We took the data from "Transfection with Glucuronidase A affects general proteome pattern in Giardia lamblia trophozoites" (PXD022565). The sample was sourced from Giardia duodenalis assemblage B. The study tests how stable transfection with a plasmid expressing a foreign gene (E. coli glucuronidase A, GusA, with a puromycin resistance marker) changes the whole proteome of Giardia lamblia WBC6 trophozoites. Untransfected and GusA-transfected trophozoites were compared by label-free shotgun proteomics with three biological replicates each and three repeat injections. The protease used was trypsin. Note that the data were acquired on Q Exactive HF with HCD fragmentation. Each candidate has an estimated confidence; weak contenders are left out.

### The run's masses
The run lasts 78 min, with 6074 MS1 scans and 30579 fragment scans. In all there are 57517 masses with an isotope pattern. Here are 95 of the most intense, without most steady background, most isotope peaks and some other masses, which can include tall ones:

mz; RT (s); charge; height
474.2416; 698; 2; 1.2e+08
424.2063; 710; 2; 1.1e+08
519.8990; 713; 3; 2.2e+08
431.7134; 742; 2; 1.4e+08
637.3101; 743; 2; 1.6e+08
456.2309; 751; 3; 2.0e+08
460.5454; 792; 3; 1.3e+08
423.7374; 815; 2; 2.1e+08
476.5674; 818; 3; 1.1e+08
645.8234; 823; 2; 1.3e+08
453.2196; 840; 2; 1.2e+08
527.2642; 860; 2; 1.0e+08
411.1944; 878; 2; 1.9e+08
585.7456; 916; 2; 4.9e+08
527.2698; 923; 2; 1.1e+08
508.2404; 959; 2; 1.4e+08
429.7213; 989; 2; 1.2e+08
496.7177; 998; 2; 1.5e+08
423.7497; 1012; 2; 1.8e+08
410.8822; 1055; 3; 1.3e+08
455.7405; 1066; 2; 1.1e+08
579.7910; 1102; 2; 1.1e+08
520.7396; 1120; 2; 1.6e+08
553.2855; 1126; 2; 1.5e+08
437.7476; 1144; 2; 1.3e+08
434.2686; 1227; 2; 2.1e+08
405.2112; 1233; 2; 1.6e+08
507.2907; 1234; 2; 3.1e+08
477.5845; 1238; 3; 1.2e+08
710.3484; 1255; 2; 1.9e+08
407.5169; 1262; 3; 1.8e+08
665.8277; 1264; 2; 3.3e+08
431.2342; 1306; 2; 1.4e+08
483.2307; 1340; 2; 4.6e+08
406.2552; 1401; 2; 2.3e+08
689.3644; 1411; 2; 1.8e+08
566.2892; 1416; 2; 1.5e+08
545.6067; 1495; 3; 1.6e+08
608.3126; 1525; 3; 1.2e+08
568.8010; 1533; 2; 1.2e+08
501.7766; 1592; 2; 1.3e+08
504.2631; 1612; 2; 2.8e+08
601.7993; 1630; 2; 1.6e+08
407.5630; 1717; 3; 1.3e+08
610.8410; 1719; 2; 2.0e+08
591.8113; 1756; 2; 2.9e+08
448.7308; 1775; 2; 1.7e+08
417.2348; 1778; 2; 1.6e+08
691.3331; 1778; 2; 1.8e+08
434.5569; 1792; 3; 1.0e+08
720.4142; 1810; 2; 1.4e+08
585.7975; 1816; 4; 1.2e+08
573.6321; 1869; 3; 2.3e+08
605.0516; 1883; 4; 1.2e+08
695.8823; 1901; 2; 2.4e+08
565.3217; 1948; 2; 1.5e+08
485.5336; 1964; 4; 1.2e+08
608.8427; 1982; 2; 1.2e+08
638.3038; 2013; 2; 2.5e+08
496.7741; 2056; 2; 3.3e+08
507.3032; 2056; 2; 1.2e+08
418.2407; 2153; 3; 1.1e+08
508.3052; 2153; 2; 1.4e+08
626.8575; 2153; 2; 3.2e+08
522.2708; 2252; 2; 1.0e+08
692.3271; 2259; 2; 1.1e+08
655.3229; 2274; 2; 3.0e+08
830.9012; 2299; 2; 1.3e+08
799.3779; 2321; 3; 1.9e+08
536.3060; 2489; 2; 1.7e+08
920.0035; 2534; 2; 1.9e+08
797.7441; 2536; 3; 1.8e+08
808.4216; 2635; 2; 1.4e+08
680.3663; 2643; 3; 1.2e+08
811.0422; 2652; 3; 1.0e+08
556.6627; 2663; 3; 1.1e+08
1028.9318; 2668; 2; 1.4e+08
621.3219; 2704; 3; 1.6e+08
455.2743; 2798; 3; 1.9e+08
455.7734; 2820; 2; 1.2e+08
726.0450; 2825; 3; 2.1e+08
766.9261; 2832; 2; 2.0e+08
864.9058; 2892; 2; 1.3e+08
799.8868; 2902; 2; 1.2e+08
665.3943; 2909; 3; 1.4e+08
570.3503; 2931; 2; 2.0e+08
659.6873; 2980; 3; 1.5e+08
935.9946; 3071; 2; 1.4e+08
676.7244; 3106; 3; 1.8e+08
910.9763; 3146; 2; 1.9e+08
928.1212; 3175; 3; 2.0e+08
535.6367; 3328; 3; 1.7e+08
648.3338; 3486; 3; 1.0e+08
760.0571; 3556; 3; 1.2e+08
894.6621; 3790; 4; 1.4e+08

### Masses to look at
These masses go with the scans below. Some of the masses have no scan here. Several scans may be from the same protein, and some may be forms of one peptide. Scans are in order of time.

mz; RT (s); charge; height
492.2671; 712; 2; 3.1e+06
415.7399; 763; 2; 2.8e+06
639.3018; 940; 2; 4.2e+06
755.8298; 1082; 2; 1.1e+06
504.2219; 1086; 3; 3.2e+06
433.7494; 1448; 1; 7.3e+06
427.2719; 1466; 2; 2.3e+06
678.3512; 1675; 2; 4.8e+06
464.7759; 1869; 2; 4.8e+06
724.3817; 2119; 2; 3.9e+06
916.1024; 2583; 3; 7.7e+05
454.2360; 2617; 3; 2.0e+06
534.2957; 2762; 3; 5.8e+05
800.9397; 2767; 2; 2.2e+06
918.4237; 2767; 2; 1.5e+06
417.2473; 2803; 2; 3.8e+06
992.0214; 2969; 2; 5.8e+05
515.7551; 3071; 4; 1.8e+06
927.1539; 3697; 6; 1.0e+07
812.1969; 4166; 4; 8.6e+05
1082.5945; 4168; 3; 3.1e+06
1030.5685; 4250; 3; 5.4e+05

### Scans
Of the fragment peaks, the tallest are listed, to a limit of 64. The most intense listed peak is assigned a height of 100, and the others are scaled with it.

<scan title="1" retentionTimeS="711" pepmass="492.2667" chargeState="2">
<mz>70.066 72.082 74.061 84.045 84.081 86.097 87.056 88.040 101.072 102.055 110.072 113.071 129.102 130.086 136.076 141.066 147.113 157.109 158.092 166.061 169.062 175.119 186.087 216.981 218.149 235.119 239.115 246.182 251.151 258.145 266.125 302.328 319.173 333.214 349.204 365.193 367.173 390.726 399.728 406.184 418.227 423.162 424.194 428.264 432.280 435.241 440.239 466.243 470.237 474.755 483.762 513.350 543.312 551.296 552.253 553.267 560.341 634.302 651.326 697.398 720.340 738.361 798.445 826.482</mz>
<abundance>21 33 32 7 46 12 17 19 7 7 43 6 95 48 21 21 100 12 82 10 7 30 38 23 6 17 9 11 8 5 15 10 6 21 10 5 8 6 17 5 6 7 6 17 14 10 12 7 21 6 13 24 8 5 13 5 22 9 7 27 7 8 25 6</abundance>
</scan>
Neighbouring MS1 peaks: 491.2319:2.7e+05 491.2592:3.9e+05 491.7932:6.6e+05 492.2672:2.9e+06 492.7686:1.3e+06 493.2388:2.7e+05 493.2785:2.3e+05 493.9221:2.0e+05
Peaks accounted for: 147.113 [y1]; 129.102 [y1-H2O]; 158.092 [a2]; 130.086 [y1-NH3]; 84.081 [K-NH3 immonium]; 110.072 [H immonium]; 186.087 [b2]; 72.082 [V immonium]; 74.061 [T immonium]; 697.398 [y6]; 798.445 [y7]; 560.341 [y5]; 333.214 [y3]; 399.728 [y7^2]; 87.056 [a1]; 266.125 [HQ internal]; 432.280 [y4]; 552.253 [b5]; 246.182 [y2]; 435.241 [y8^2]; 349.204 [y6^2]; 634.302 [b6-NH3]; 239.115 [TH internal]; 367.173 [THQ internal]; 543.312 [y5-NH3]; 738.361 [b7]; 101.072 [Q immonium]; 169.062 [b2-NH3]; 720.340 [b7-H2O]; 651.326 [b6]; 466.243 [THQV internal]; 84.045 [Q-NH3 immonium]; 424.194 [b4]; 390.726 [y7-H2O^2]; 365.193 [HQV internal]; 406.184 [b4-H2O]
Peptide call: NATHQVSVK
Assignment confidence: confident, 99%

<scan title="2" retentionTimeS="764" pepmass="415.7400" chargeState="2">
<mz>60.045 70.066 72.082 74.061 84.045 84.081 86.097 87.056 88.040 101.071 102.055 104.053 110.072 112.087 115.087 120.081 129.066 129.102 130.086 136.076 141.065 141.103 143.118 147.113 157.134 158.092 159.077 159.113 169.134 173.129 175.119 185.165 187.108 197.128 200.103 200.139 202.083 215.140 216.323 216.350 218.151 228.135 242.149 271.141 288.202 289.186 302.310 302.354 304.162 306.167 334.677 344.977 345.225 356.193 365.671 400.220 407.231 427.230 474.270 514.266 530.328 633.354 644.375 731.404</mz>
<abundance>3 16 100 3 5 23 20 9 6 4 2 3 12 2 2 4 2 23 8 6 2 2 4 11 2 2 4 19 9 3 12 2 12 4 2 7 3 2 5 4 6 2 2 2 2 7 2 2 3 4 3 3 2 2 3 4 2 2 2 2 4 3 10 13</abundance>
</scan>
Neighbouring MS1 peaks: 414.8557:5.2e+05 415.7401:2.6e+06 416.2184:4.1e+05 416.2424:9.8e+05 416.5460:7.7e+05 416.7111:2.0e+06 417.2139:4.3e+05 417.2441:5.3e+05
Peaks accounted for: 72.082 [V immonium]; 129.102 [y1-H2O]; 84.081 [K-NH3 immonium]; 86.097 [L/I immonium]; 159.113 [a2]; 731.404 [y7]; 187.108 [b2]; 147.113 [y1]; 644.375 [y6]; 87.056 [N immonium]; 130.086 [y1-NH3]; 200.139 [y2-H2O]; 289.186 [y3]; 218.151 [y2]; 84.045 [Q-NH3 immonium]; 101.071 [Q immonium]; 530.328 [y5]; 400.220 [y4-NH3]; 202.083 [SN internal]; 60.045 [S immonium]; 242.149 [IQ internal]; 228.135 [NI internal]; 356.193 [NIQ internal]; 200.103 [QA internal]; 427.230 [NIQA internal]; 407.231 [prec-NH3^2]; 271.141 [QAA internal]
Peptide call: VSNIQAAK
Assignment confidence: confident, 99%
Source protein: T-complex protein 1 subunit delta (QR46_0931, A0A132NYB3)

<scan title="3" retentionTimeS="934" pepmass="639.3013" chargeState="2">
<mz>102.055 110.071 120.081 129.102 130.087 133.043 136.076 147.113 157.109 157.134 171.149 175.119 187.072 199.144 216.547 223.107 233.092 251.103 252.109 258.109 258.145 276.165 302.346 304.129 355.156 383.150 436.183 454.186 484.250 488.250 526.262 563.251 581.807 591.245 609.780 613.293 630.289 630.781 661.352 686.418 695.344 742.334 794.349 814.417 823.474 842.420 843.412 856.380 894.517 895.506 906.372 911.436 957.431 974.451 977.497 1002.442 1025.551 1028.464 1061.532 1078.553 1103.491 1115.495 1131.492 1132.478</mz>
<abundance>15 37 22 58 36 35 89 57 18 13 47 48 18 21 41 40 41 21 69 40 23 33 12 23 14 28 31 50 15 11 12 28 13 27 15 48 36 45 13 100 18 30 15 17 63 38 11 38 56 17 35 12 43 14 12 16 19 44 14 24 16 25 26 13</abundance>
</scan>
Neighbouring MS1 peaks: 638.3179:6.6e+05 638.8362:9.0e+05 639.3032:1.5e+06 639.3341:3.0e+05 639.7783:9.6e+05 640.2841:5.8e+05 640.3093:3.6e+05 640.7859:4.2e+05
Peaks accounted for: 129.102 [y1-H2O]; 147.113 [y1]; 630.781 [prec-NH3^2]; 842.420 [b8]; 630.289 [prec-H2O^2]; 130.087 [y1-NH3]; 906.372 [y8-NH3]; 133.043 [C(cam) immonium]; 436.183 [y3]; 1131.492 [b10]; 258.145 [y2-H2O]; 120.081 [F immonium]; 695.344 [b7]; 814.417 [a8]; 1103.491 [y10-H2O]; 1002.442 [b9]; 484.250 [b4]; 102.055 [E immonium]; 794.349 [y7]; 974.451 [a9]
Peptide call: RPTEGPGFC[Carbamidomethyl]EK
Assignment confidence: confident, 99%
Source protein: T-complex protein 1 subunit delta (QR46_0931, A0A132NYB3)
Probably mixed in: YSATNESTYSR, 2+, precursor 639.78. Ions: 175.119 [y1]; 251.103 [b2]; 526.262 [y4]; 613.293 [y5]; 742.334 [y6]; 856.380 [y7]; 957.431 [y8]; 1028.464 [y9]; 1115.495 [y10]

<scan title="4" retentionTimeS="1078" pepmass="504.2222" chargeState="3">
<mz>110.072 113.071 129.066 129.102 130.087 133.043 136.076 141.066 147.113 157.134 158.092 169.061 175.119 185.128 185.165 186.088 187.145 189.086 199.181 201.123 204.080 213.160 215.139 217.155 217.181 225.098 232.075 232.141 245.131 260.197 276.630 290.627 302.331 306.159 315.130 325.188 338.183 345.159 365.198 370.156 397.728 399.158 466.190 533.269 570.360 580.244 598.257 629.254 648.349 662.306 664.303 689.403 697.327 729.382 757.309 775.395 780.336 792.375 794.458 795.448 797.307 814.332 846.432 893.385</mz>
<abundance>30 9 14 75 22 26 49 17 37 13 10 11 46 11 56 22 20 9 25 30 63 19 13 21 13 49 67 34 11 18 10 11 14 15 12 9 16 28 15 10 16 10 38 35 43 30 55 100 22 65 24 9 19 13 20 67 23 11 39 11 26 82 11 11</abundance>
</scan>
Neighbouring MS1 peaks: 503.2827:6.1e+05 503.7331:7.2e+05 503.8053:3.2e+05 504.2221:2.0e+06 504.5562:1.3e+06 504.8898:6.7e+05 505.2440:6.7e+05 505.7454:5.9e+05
Peaks accounted for: 629.254 [y4]; 814.332 [y6]; 598.257 [b6]; 136.076 [Y immonium]; 225.098 [b2]; 175.119 [y1]; 466.190 [y3]; 110.072 [H immonium]; 580.244 [b6-H2O]; 133.043 [C(cam) immonium]; 797.307 [y6-NH3]; 757.309 [y5]; 697.327 [b7]; 306.159 [y2]; 315.130 [y4^2]; 290.627 [b6-H2O^2]; 158.092 [y1-NH3]; 399.158 [y6-NH3^2]
Peptide call: SHSQTGVGQYC[Carbamidomethyl]MR
Assignment confidence: confident, 99%
Source protein: T-complex protein 1 subunit delta (QR46_0931, A0A132NYB3)
Probably mixed in: C[Carbamidomethyl]AIESVDGR, 2+, precursor 503.73. Ions: 232.075 [b2]; 232.141 [y2]; 345.159 [b3]; 533.269 [y5]; 662.306 [y6]; 775.395 [y7]; 846.432 [y8]

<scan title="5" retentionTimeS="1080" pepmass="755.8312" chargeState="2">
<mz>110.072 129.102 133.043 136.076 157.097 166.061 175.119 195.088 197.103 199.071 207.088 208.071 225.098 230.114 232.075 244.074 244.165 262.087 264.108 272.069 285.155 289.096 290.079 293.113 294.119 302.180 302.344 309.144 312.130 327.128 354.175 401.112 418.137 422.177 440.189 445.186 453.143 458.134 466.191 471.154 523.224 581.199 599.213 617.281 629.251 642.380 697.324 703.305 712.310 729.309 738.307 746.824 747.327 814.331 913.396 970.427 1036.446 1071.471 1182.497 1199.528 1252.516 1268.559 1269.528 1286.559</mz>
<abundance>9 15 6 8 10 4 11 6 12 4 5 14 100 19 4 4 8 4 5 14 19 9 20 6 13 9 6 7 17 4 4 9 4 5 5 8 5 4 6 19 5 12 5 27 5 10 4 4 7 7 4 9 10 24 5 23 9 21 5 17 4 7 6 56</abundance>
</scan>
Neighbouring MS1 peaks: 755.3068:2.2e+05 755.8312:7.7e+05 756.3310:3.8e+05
The same neutral mass as scan 4, at another charge and at about the same time. Shared peaks include that scan's b2, b7, y1, y3, y4 and y6.
Peaks accounted for: 225.098 [b2]; 1286.559 [y11]; 814.331 [y6]; 970.427 [y8]; 1071.471 [y9]; 230.114 [QT internal]; 285.155 [VGQ internal]; 1199.528 [y10]; 312.130 [b3]; 129.102 [GV-CO internal]; 294.119 [b3-H2O]; 197.103 [a2]; 175.119 [y1]; 157.097 [GV internal]; 747.327 [prec-H2O^2 M+1]; 746.824 [prec-H2O^2]; 110.072 [H immonium]; 136.076 [Y immonium]; 1268.559 [y11-H2O]; 712.310 [y12^2]; 133.043 [C(cam) immonium]; 1269.528 [y11-NH3]; 466.191 [y3]; 523.224 [b5-H2O]; 1182.497 [y10-NH3]; 440.189 [b4]; 913.396 [y7]; 629.251 [y4]; 207.088 [b2-H2O]; 422.177 [b4-H2O]; 697.324 [b7]; 703.305 [y12-H2O^2]
Peptide call: SHSQTGVGQYC[Carbamidomethyl]MR
Assignment confidence: confident, 99%
Source protein: T-complex protein 1 subunit delta (QR46_0931, A0A132NYB3)

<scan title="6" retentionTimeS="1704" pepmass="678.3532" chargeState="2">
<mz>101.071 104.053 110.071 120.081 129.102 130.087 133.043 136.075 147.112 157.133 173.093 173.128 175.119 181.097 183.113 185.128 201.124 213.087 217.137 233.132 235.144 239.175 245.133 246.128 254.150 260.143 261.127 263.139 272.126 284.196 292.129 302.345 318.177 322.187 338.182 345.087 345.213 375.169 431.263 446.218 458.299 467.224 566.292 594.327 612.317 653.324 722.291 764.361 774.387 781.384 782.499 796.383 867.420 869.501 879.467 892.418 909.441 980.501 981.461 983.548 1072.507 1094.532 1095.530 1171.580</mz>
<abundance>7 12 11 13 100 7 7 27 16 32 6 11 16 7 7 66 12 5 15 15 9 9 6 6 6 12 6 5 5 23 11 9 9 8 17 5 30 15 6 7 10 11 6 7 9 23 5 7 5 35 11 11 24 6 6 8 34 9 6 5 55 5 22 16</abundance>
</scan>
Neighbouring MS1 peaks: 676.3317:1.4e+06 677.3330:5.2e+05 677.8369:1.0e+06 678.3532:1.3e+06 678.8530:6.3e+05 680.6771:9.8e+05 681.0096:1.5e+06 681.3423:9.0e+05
Peaks accounted for: 185.128 [b2]; 1072.507 [y8]; 781.384 [y6]; 909.441 [y7]; 157.133 [a2]; 136.075 [Y immonium]; 653.324 [y5]; 284.196 [b3]; 338.182 [y2]; 175.119 [y1]; 1171.580 [y9]; 467.224 [y3]; 292.129 [YQ internal]; 235.144 [VY-CO internal]; 892.418 [y7-NH3]; 446.218 [y7-H2O^2]; 101.071 [Q immonium]; 764.361 [y6-NH3]; 566.292 [y4]; 263.139 [VY internal]
Peptide call: ALVYQQSVEYR
Assignment confidence: confident, 99%
Probably mixed in: MKDIASDYLGNK, 2+, precursor 677.84. Ions: 147.112 [y1]; 260.143 [b2]; 318.177 [y3]; 375.169 [b3]; 431.263 [y4]; 594.327 [y5]; 796.383 [y7]; 867.420 [y8]; 980.501 [y9]; 1095.530 [y10]

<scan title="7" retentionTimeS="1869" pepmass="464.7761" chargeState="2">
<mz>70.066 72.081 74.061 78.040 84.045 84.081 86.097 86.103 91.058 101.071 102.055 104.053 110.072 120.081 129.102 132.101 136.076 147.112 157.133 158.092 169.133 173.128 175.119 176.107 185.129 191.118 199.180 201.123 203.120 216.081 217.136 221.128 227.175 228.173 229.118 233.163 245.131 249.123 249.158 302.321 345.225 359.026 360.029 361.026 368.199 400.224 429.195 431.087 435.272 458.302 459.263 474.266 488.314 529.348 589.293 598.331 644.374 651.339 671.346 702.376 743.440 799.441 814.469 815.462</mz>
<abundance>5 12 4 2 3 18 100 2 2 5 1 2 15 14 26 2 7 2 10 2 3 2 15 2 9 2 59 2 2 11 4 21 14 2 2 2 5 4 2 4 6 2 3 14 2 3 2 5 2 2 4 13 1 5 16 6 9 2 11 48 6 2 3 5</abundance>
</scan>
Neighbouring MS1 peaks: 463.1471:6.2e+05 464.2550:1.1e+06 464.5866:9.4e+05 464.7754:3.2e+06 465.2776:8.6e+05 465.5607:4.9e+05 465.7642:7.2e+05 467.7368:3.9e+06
Peaks accounted for: 86.097 [L/I immonium]; 199.180 [a2]; 702.376 [y6]; 589.293 [y5]; 175.119 [y1]; 227.175 [b2]; 474.266 [y4]; 72.081 [V immonium]; 345.225 [y3]; 815.462 [y7]; 84.045 [E-H2O immonium]; 201.123 [LD-CO internal]; 158.092 [y1-NH3]; 229.118 [LD internal]; 429.195 [LDEA internal]; 102.055 [E immonium]
Peptide call: LILDEAVR
Assignment confidence: confident, 99%
Source protein: T-complex protein 1 subunit delta (QR46_0931, A0A132NYB3)

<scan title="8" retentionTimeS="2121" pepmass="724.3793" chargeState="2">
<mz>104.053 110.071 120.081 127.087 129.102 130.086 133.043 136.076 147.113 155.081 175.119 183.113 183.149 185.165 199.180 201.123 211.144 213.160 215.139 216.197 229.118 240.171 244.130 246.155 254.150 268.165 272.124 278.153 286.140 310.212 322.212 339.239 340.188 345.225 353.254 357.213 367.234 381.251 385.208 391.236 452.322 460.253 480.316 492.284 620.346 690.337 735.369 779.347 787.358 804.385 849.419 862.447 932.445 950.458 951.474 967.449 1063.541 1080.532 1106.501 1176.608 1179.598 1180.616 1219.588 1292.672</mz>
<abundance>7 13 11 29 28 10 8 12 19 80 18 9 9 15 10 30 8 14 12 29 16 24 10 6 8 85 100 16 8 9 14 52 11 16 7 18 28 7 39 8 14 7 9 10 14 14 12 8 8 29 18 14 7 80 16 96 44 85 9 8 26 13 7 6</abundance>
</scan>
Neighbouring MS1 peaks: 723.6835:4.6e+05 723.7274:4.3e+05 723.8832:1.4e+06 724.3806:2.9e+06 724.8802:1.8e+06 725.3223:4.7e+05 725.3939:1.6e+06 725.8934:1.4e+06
Peaks accounted for: 272.124 [b3]; 950.458 [y9]; 1063.541 [y10]; 385.208 [b4]; 129.102 [y1-H2O]; 147.113 [y1]; 357.213 [a4]; 849.419 [y8]; 278.153 [y2]; 620.346 [y6]; 735.369 [y7]; 492.284 [y4]; 244.130 [a3]; 130.086 [y1-NH3]; 391.236 [y3]; 932.445 [y9-H2O]; 104.053 [M immonium]
Peptide call: GDVLITNDGATIMK
Assignment confidence: confident, 99%
Source protein: T-complex protein 1 subunit delta (QR46_0931, A0A132NYB3)
Probably mixed in: GPLVIYNTEDVAR, 2+, precursor 723.88. Ions: 155.081 [b2]; 175.119 [y1]; 246.155 [y2]; 268.165 [b3]; 345.225 [y3]; 367.234 [b4]; 460.253 [y4]; 480.316 [b5]; 690.337 [y6]; 804.385 [y7]; 967.449 [y8]; 1080.532 [y9]; 1179.598 [y10]

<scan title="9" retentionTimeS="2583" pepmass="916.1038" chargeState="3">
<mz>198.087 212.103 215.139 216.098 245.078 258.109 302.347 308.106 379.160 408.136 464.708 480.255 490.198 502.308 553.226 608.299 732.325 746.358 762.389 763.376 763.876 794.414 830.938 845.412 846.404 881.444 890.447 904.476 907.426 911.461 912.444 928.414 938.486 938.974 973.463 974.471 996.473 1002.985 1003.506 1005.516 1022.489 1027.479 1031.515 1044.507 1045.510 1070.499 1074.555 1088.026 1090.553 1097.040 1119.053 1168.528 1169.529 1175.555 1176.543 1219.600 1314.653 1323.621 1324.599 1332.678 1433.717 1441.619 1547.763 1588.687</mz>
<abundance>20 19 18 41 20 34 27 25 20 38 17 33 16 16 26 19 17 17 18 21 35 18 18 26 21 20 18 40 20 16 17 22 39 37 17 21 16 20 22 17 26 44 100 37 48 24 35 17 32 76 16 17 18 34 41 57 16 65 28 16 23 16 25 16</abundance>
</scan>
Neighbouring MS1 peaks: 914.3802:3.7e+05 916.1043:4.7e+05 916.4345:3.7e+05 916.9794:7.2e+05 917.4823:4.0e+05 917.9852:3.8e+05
Peaks accounted for: 1031.515 [y18^2]; 1097.040 [y19^2]; 1219.600 [y10]; 938.486 [y16^2]; 258.109 [b3-H2O]; 1090.553 [y9]; 553.226 [b5]; 1022.489 [y18-H2O^2]; 1547.763 [y13]; 1433.717 [y12]; 1002.985 [y17^2]; 379.160 [TNY internal]; 890.447 [y7]; 762.389 [y6]; 830.938 [y14^2]; 1088.026 [y19-H2O^2]; 1332.678 [y11]; 502.308 [y4]; 1314.653 [y11-H2O]
Peptide call: SSTNYMGESQLNTIESLQMEAQRK selected as M+1
Assignment confidence: fairly confident, 90%

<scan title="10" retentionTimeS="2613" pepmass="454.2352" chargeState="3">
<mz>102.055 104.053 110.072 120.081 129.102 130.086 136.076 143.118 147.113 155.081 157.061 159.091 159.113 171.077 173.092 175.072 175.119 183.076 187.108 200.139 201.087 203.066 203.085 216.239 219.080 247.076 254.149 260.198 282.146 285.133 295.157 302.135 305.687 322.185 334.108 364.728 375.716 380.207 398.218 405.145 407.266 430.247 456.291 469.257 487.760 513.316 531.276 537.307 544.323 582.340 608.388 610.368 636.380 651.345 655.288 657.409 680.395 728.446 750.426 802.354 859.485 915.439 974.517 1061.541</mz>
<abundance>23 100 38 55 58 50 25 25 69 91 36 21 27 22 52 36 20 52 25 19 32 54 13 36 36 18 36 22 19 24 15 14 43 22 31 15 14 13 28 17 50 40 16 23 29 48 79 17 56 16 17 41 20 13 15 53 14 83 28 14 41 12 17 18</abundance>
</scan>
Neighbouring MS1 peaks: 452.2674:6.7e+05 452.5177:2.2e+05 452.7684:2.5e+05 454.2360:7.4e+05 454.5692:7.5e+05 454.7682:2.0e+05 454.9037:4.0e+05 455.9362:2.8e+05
Peaks accounted for: 104.053 [M immonium]; 728.446 [y6]; 531.276 [y9^2]; 147.113 [y1]; 129.102 [y1-H2O]; 544.323 [y4]; 120.081 [F immonium]; 203.066 [SD internal]; 657.409 [y5]; 173.092 [a2]; 183.076 [b2-H2O]; 130.086 [y1-NH3]; 407.266 [y3]; 859.485 [y7]; 430.247 [y7^2]; 110.072 [H immonium]; 175.072 [SD-CO internal]; 219.080 [DM-CO internal]; 201.087 [b2]; 334.108 [SDM internal]; 487.760 [y8^2]; 398.218 [LHF internal]; 159.113 [VS-CO internal]; 187.108 [VS internal]; 285.133 [HF internal]; 469.257 [ALHF internal]; 102.055 [a1]; 322.185 [ALH internal]; 260.198 [y2]; 282.146 [b3-H2O]; 1061.541 [y9]; 247.076 [DM internal]; 974.517 [y8]; 405.145 [SDMA internal]; 364.728 [y6^2]; 302.135 [VSD internal]; 203.085 [MA internal]
Peptide call: EAVSDMALHFLK
Assignment confidence: confident, 99%
Source protein: T-complex protein 1 subunit delta (QR46_0931, A0A132NYB3)

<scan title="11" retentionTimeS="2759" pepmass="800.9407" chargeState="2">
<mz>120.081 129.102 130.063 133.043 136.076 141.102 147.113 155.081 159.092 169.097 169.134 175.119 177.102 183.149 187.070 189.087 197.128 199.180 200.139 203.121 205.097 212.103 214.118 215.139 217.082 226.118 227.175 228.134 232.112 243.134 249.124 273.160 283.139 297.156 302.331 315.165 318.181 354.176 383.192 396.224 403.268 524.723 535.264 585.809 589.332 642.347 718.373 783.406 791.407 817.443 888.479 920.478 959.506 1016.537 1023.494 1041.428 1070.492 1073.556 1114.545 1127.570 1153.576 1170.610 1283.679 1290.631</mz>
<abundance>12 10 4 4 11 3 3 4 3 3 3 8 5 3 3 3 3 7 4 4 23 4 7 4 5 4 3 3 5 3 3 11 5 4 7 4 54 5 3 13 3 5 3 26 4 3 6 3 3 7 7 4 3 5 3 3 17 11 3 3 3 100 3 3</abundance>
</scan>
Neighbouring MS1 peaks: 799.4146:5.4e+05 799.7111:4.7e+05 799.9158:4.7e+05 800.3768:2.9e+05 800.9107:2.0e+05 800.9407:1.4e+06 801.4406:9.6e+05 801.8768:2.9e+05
Peaks accounted for: 1170.610 [y12]; 318.181 [b3]; 585.809 [y12^2]; 205.097 [b2]; 120.081 [F immonium]; 1073.556 [y11]; 175.119 [y1]; 199.180 [II-CO internal]; 888.479 [y8]; 817.443 [y7]; 718.373 [y6]; 177.102 [a2]; 283.139 [PGGA internal]; 1016.537 [y10]; 354.176 [PGGAA internal]; 589.332 [y5]; 215.139 [EI-CO internal]; 155.081 [PG internal]; 212.103 [PGG internal]; 227.175 [II internal]; 243.134 [EI internal]; 642.347 [y13^2]; 1153.576 [y12-NH3]; 959.506 [y9]
Peptide call: GFIIPGGAAVETEIAR
Assignment confidence: confident, 99%
Source protein: T-complex protein 1 subunit delta (QR46_0931, A0A132NYB3)

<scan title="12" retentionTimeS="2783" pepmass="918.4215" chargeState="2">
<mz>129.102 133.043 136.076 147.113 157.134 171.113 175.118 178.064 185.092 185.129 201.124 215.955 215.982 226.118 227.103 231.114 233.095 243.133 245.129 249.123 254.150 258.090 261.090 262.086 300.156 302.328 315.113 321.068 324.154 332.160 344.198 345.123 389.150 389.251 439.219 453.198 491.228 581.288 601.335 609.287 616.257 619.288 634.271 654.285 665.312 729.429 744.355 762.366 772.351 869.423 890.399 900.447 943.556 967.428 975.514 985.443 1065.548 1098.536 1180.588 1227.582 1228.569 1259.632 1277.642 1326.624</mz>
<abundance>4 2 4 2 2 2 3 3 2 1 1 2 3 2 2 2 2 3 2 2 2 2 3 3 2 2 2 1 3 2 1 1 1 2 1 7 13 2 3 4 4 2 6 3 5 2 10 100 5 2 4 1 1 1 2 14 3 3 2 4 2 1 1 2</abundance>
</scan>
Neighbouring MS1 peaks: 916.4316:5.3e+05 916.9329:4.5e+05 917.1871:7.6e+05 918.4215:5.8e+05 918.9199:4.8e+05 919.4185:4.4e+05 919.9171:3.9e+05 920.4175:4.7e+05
Peaks accounted for: 985.443 [y8]; 491.228 [y4]; 129.102 [y1-H2O]; 136.076 [Y immonium]; 1227.582 [y10]; 1098.536 [y9]; 654.285 [y5]; 332.160 [b3-H2O]; 133.043 [C(cam) immonium]; 249.123 [b2]; 1326.624 [y11]; 147.113 [y1]; 231.114 [b2-H2O]; 967.428 [y8-H2O]
Peptide call: FTTC[Carbamidomethyl]VELPSFYPC[Carbamidomethyl]SK
Assignment confidence: confident, 99%
Source protein: Dolichyl-diphosphooligosaccharide--protein glycosyltransferase subunit 1 (QR46_4043, A0A132NPE5)

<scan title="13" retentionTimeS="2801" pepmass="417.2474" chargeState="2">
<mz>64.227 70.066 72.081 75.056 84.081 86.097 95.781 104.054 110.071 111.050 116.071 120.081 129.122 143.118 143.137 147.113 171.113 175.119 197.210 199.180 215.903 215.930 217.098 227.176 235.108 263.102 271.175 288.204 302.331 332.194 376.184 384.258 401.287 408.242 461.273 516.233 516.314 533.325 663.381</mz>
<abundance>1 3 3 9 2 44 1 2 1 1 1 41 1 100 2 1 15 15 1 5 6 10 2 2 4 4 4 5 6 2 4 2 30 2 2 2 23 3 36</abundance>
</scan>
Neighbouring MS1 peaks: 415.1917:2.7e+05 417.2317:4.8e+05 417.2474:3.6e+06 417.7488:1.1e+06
Peaks accounted for: 143.118 [a2]; 86.097 [L/I immonium]; 120.081 [F immonium]; 663.381 [y5]; 401.287 [y3]; 516.314 [y4]; 171.113 [b2]; 175.119 [y1]; 199.180 [LI-CO internal]; 288.204 [y2]; 376.184 [IFD internal]; 263.102 [FD internal]; 235.108 [FD-CO internal]; 271.175 [y2-NH3]; 332.194 [y5^2]; 408.242 [prec-H2O^2]; 227.176 [LI internal]; 384.258 [y3-NH3]
Peptide call: GIFDLIR
Assignment confidence: confident, 98%
Source protein: T-complex protein 1 subunit delta (QR46_0931, A0A132NYB3)

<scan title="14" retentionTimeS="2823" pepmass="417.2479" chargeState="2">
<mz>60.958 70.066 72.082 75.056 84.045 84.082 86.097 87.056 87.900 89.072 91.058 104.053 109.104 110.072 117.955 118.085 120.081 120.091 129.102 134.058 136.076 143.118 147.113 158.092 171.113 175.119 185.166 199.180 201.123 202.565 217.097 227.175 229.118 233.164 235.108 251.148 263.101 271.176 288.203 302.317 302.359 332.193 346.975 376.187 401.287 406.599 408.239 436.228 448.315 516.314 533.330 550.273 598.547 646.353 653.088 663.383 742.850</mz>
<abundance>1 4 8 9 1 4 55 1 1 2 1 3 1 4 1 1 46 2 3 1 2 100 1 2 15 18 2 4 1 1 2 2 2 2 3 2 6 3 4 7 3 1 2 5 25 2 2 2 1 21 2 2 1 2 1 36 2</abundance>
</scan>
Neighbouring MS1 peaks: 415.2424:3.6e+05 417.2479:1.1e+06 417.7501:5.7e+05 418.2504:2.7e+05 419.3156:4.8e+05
The same precursor as scan 13 and at about the same time. Recurring here: scan 13's b2, y1, y2, y3, y4, y5 and y5^2.
Peaks accounted for: 143.118 [a2]; 86.097 [L/I immonium]; 120.081 [F immonium]; 663.383 [y5]; 401.287 [y3]; 516.314 [y4]; 175.119 [y1]; 171.113 [b2]; 263.101 [FD internal]; 376.187 [IFD internal]; 199.180 [LI-CO internal]; 288.203 [y2]; 271.176 [y2-NH3]; 235.108 [FD-CO internal]; 646.353 [y5-NH3]; 158.092 [y1-NH3]; 229.118 [DL internal]; 227.175 [LI internal]; 408.239 [prec-H2O^2]; 201.123 [DL-CO internal]; 332.193 [y5^2]
Peptide call: GIFDLIR
Assignment confidence: confident, 98%
Source protein: T-complex protein 1 subunit delta (QR46_0931, A0A132NYB3)

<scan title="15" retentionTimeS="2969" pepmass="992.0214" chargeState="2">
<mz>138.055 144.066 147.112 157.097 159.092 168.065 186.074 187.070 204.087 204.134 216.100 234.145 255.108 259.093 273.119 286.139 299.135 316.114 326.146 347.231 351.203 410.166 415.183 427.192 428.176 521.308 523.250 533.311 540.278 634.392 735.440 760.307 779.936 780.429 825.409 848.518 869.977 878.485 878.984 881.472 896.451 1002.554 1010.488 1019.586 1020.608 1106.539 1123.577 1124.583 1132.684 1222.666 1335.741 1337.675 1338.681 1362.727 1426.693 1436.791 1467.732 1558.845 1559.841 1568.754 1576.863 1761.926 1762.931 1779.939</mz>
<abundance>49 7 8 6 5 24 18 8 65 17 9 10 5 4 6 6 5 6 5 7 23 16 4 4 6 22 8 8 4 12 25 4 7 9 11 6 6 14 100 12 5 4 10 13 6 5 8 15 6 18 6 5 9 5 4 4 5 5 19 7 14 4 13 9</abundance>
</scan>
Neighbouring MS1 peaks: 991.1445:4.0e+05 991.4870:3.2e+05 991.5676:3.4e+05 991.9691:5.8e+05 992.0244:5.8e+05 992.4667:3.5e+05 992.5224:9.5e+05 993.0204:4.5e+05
Peaks accounted for: 735.440 [b7]; 204.134 [y2]; 1019.586 [b10]; 881.472 [b16-H2O^2]; 1779.939 [b16]; 147.112 [y1]; 159.092 [W immonium]; 1002.554 [b10-NH3]; 1761.926 [b16-H2O]
Peptide call: TGVKVHLINGRSDSWEGK
Assignment confidence: doubtful, 25%
Other possibilities: something unlisted (leaning, 75%)
Source protein: Dolichyl-diphosphooligosaccharide--protein glycosyltransferase subunit 1 (QR46_4043, A0A132NPE5), if the peptide is right

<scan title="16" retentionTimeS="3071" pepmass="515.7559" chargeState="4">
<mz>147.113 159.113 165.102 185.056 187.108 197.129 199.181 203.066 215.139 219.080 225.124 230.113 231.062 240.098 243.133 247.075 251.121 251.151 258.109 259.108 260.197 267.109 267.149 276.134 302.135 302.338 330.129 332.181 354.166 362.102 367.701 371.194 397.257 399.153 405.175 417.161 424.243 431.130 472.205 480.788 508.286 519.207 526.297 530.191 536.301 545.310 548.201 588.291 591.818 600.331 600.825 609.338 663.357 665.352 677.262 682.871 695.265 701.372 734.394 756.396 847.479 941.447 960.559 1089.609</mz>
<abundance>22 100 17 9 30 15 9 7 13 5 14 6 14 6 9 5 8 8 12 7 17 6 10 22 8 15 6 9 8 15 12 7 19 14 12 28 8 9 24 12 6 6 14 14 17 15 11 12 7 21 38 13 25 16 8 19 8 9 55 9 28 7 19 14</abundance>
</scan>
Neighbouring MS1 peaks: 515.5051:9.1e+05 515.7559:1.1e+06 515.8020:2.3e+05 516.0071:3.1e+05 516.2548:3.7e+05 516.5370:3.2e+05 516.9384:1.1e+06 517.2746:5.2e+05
Peaks accounted for: 159.113 [a2]; 734.394 [y6]; 600.825 [y10-NH3^2]; 187.108 [b2]; 847.479 [y7]; 417.161 [b4]; 663.357 [y5]; 147.113 [y1]; 276.134 [FQ internal]; 600.331 [y10-H2O^2]; 397.257 [y3]; 960.559 [y8]; 682.871 [y11^2]; 260.197 [y2]; 536.301 [y9-H2O^2]; 362.102 [DDM internal]; 545.310 [y9^2]; 1089.609 [y9]; 225.124 [EL-H2O internal]; 231.062 [DD internal]; 399.153 [b4-H2O]; 530.191 [b5-H2O]; 526.297 [y4]; 215.139 [EL-CO internal]; 609.338 [y10^2]; 258.109 [QE internal]; 405.175 [FQE internal]; 367.701 [y6^2]; 480.788 [y8^2]; 548.201 [b5]; 243.133 [EL internal]; 332.181 [y5^2]; 756.396 [y12^2]; 251.151 [HL internal]; 302.135 [b3]; 695.265 [b6]; 424.243 [y7^2]; 677.262 [b6-H2O]; 203.066 [DD-CO internal]; 371.194 [QEL internal]; 267.109 [HE internal]; 230.113 [QE-CO internal]; 330.129 [VDD internal]; 240.098 [QE-H2O internal]; 508.286 [y4-H2O]; 219.080 [DM-CO internal]; 247.075 [DM internal]
Peptide call: SVDDMFFQELIAHEHLK selected as M+1
Assignment confidence: confident, 99%

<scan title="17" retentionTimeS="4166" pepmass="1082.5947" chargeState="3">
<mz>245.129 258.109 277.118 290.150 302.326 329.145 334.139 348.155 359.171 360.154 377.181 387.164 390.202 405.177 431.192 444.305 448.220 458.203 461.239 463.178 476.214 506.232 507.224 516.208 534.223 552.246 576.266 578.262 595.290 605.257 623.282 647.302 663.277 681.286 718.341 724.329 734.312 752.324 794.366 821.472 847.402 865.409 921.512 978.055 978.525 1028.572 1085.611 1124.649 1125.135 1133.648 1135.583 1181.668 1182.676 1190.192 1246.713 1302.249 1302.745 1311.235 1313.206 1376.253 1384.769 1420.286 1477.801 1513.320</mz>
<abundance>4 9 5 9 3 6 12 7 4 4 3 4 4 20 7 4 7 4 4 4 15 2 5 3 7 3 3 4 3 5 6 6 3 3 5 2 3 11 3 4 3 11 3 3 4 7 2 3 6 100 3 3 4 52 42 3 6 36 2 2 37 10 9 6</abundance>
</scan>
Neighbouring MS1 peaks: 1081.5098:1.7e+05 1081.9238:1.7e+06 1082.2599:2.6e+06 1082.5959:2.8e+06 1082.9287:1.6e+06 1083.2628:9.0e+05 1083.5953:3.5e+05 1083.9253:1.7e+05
Peaks accounted for: 1133.648 [y21^2]; 1190.192 [y22^2]; 1246.713 [y23^2]; 1384.769 [y25^2]; 1311.235 [y24^2]; 405.177 [b4]; 476.214 [b5]; 334.139 [FAD internal]; 752.324 [b7]; 865.409 [b8]; 1420.286 [y26^2]; 1477.801 [y27^2]; 258.109 [ADA internal]; 290.150 [b3]; 448.220 [a5]; 1028.572 [y19^2]; 348.155 [AFE internal]; 1125.135 [y21-NH3^2]; 1302.745 [y24-NH3^2]; 1513.320 [y28^2]; 623.282 [b6]; 277.118 [FE internal]; 463.178 [DAFE internal]; 1182.676 [y10-NH3]; 461.239 [AFEI internal]; 387.164 [b4-H2O]; 390.202 [FEI internal]; 821.472 [y15^2]; 444.305 [y3]; 458.203 [b5-H2O]; 1302.249 [y24-H2O^2]; 921.512 [y17^2]; 734.312 [b7-H2O]; 1124.649 [y21-H2O^2]; 978.055 [y18^2]; 595.290 [a6]; 1181.668 [y22-NH3^2]; 847.402 [b8-H2O]; 377.181 [a4]; 1085.611 [y9-NH3]; 1376.253 [y25-NH3^2]; 724.329 [a7]
Peptide call: AFADAFEIIPLTLAENAGLSPITTLTELRR selected as M+2
Assignment confidence: fairly confident, 90%
Source protein: T-complex protein 1 subunit delta (QR46_0931, A0A132NYB3)

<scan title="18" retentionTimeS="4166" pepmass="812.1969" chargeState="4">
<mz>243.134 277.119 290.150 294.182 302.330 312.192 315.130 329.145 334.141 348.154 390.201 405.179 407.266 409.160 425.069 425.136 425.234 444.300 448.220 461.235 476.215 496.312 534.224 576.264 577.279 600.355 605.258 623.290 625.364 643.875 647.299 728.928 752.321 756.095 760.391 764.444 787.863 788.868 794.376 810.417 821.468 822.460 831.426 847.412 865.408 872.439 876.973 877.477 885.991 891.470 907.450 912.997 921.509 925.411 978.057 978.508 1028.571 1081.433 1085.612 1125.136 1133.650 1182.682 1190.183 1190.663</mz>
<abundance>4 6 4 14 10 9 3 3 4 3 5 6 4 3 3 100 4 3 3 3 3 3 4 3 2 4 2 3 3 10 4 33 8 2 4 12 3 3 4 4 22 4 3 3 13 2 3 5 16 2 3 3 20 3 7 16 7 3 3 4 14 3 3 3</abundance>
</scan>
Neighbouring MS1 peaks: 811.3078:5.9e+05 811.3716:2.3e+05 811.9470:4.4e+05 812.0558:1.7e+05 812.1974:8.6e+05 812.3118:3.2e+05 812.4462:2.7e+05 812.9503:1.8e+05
Peaks accounted for: 728.928 [y13^2]; 821.468 [y15^2]; 921.509 [y17^2]; 885.991 [y16^2]; 978.508 [b9]; 1133.650 [y21^2]; 294.182 [PLT-H2O internal]; 865.408 [b8]; 764.444 [y14^2]; 643.875 [y11^2]; 312.192 [PLT internal]; 752.321 [b7]; 1028.571 [y19^2]; 978.057 [y18^2]; 405.179 [b4]; 277.119 [FE internal]; 877.477 [y16-NH3^2]; 390.201 [FEI internal]; 334.141 [FAD internal]; 1125.136 [y21-NH3^2]; 290.150 [b3]; 600.355 [y10^2]; 243.134 [EI internal]; 476.215 [b5]; 1190.183 [y22^2]; 847.412 [b8-H2O]; 496.312 [PLTLA internal]; 912.997 [y17-NH3^2]; 623.290 [b6]; 348.154 [AFE internal]; 444.300 [y3]; 1085.612 [y9-NH3]; 448.220 [a5]; 1182.682 [y10-NH3]; 876.973 [y16-H2O^2]; 315.130 [AEN internal]; 756.095 [y21^3]
Peptide call: AFADAFEIIPLTLAENAGLSPITTLTELRR selected as M+2
Assignment confidence: confident, 99%
Source protein: T-complex protein 1 subunit delta (QR46_0931, A0A132NYB3)

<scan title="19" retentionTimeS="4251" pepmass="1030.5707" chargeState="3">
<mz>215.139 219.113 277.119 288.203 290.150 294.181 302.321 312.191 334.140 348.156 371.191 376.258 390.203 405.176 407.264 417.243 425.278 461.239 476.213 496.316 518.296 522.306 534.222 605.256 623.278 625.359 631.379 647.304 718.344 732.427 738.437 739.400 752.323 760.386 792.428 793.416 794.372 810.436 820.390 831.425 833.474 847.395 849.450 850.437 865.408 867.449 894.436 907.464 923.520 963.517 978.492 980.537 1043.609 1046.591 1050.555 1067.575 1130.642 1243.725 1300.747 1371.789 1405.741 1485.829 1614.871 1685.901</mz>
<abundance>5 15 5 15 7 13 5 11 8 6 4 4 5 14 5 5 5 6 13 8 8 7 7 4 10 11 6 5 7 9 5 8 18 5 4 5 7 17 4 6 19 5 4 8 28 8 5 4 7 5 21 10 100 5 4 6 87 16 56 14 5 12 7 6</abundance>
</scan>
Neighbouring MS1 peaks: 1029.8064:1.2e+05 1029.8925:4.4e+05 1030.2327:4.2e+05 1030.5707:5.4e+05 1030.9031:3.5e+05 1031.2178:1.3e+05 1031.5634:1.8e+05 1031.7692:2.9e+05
Peaks accounted for: 1043.609 [y9]; 1130.642 [y10]; 1300.747 [y12]; 865.408 [b8]; 978.492 [b9]; 833.474 [y7]; 752.323 [b7]; 1243.725 [y11]; 219.113 [b2]; 288.203 [y2]; 405.176 [b4]; 1371.789 [y13]; 476.213 [b5]; 294.181 [PLT-H2O internal]; 1485.829 [y14]; 312.191 [PLT internal]; 625.359 [PLTLAE internal]; 623.278 [b6]; 732.427 [y6]; 518.296 [y4]; 334.140 [FAD internal]; 496.316 [PLTLA internal]; 1614.871 [y15]; 522.306 [y9^2]; 290.150 [b3]; 631.379 [y5]; 348.156 [AFE internal]; 1685.901 [y16]; 461.239 [AFEI internal]; 425.278 [IPLT internal]; 215.139 [LT internal]; 277.119 [FE internal]; 417.243 [y3]; 390.203 [FEI internal]; 1046.591 [y20-H2O^2]; 847.395 [b8-H2O]
Peptide call: AFADAFEIIPLTLAENAGLSPITTLTELR selected as M+2
Assignment confidence: fairly confident, 90%
Source protein: T-complex protein 1 subunit delta (QR46_0931, A0A132NYB3)

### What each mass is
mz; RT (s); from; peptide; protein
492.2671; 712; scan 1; NATHQVSVK; -
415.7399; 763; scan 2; VSNIQAAK; T-complex protein 1 subunit delta (A0A132NYB3)
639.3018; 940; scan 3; RPTEGPGFC[Carbamidomethyl]EK; T-complex protein 1 subunit delta (A0A132NYB3)
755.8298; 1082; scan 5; SHSQTGVGQYC[Carbamidomethyl]MR; T-complex protein 1 subunit delta (A0A132NYB3)
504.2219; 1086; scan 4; SHSQTGVGQYC[Carbamidomethyl]MR; T-complex protein 1 subunit delta (A0A132NYB3)
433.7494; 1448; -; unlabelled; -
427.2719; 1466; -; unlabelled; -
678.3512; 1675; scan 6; ALVYQQSVEYR; -
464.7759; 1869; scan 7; LILDEAVR; T-complex protein 1 subunit delta (A0A132NYB3)
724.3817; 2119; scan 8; GDVLITNDGATIMK; T-complex protein 1 subunit delta (A0A132NYB3)
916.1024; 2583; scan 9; SSTNYMGESQLNTIESLQMEAQRK selected as M+1; -
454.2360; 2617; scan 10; EAVSDMALHFLK; T-complex protein 1 subunit delta (A0A132NYB3)
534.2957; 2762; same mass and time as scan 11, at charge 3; GFIIPGGAAVETEIAR; T-complex protein 1 subunit delta (A0A132NYB3)
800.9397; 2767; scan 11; GFIIPGGAAVETEIAR; T-complex protein 1 subunit delta (A0A132NYB3)
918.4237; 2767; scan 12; FTTC[Carbamidomethyl]VELPSFYPC[Carbamidomethyl]SK; Dolichyl-diphosphooligosaccharide--protein glycosyltransferase subunit 1 (A0A132NPE5)
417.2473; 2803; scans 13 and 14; GIFDLIR; T-complex protein 1 subunit delta (A0A132NYB3)
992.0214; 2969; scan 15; TGVKVHLINGRSDSWEGK (only a guess); Dolichyl-diphosphooligosaccharide--protein glycosyltransferase subunit 1 (A0A132NPE5), if the peptide is right
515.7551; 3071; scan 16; SVDDMFFQELIAHEHLK selected as M+1; -
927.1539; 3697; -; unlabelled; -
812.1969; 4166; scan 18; AFADAFEIIPLTLAENAGLSPITTLTELRR selected as M+2; T-complex protein 1 subunit delta (A0A132NYB3)
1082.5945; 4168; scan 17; AFADAFEIIPLTLAENAGLSPITTLTELRR selected as M+2; T-complex protein 1 subunit delta (A0A132NYB3)
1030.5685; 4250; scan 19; AFADAFEIIPLTLAENAGLSPITTLTELR selected as M+2; T-complex protein 1 subunit delta (A0A132NYB3)

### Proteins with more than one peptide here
- Scans 2, 3, 4, 5, 7, 8, 10, 11, 13, 14, 17, 18 and 19: 10 peptides of T-complex protein 1 subunit delta (QR46_0931, A0A132NYB3). These scans cover residues 18-32, 49-62, 212-222, 286-297, 374-381, 397-412 and 418-460 of its 518 residues.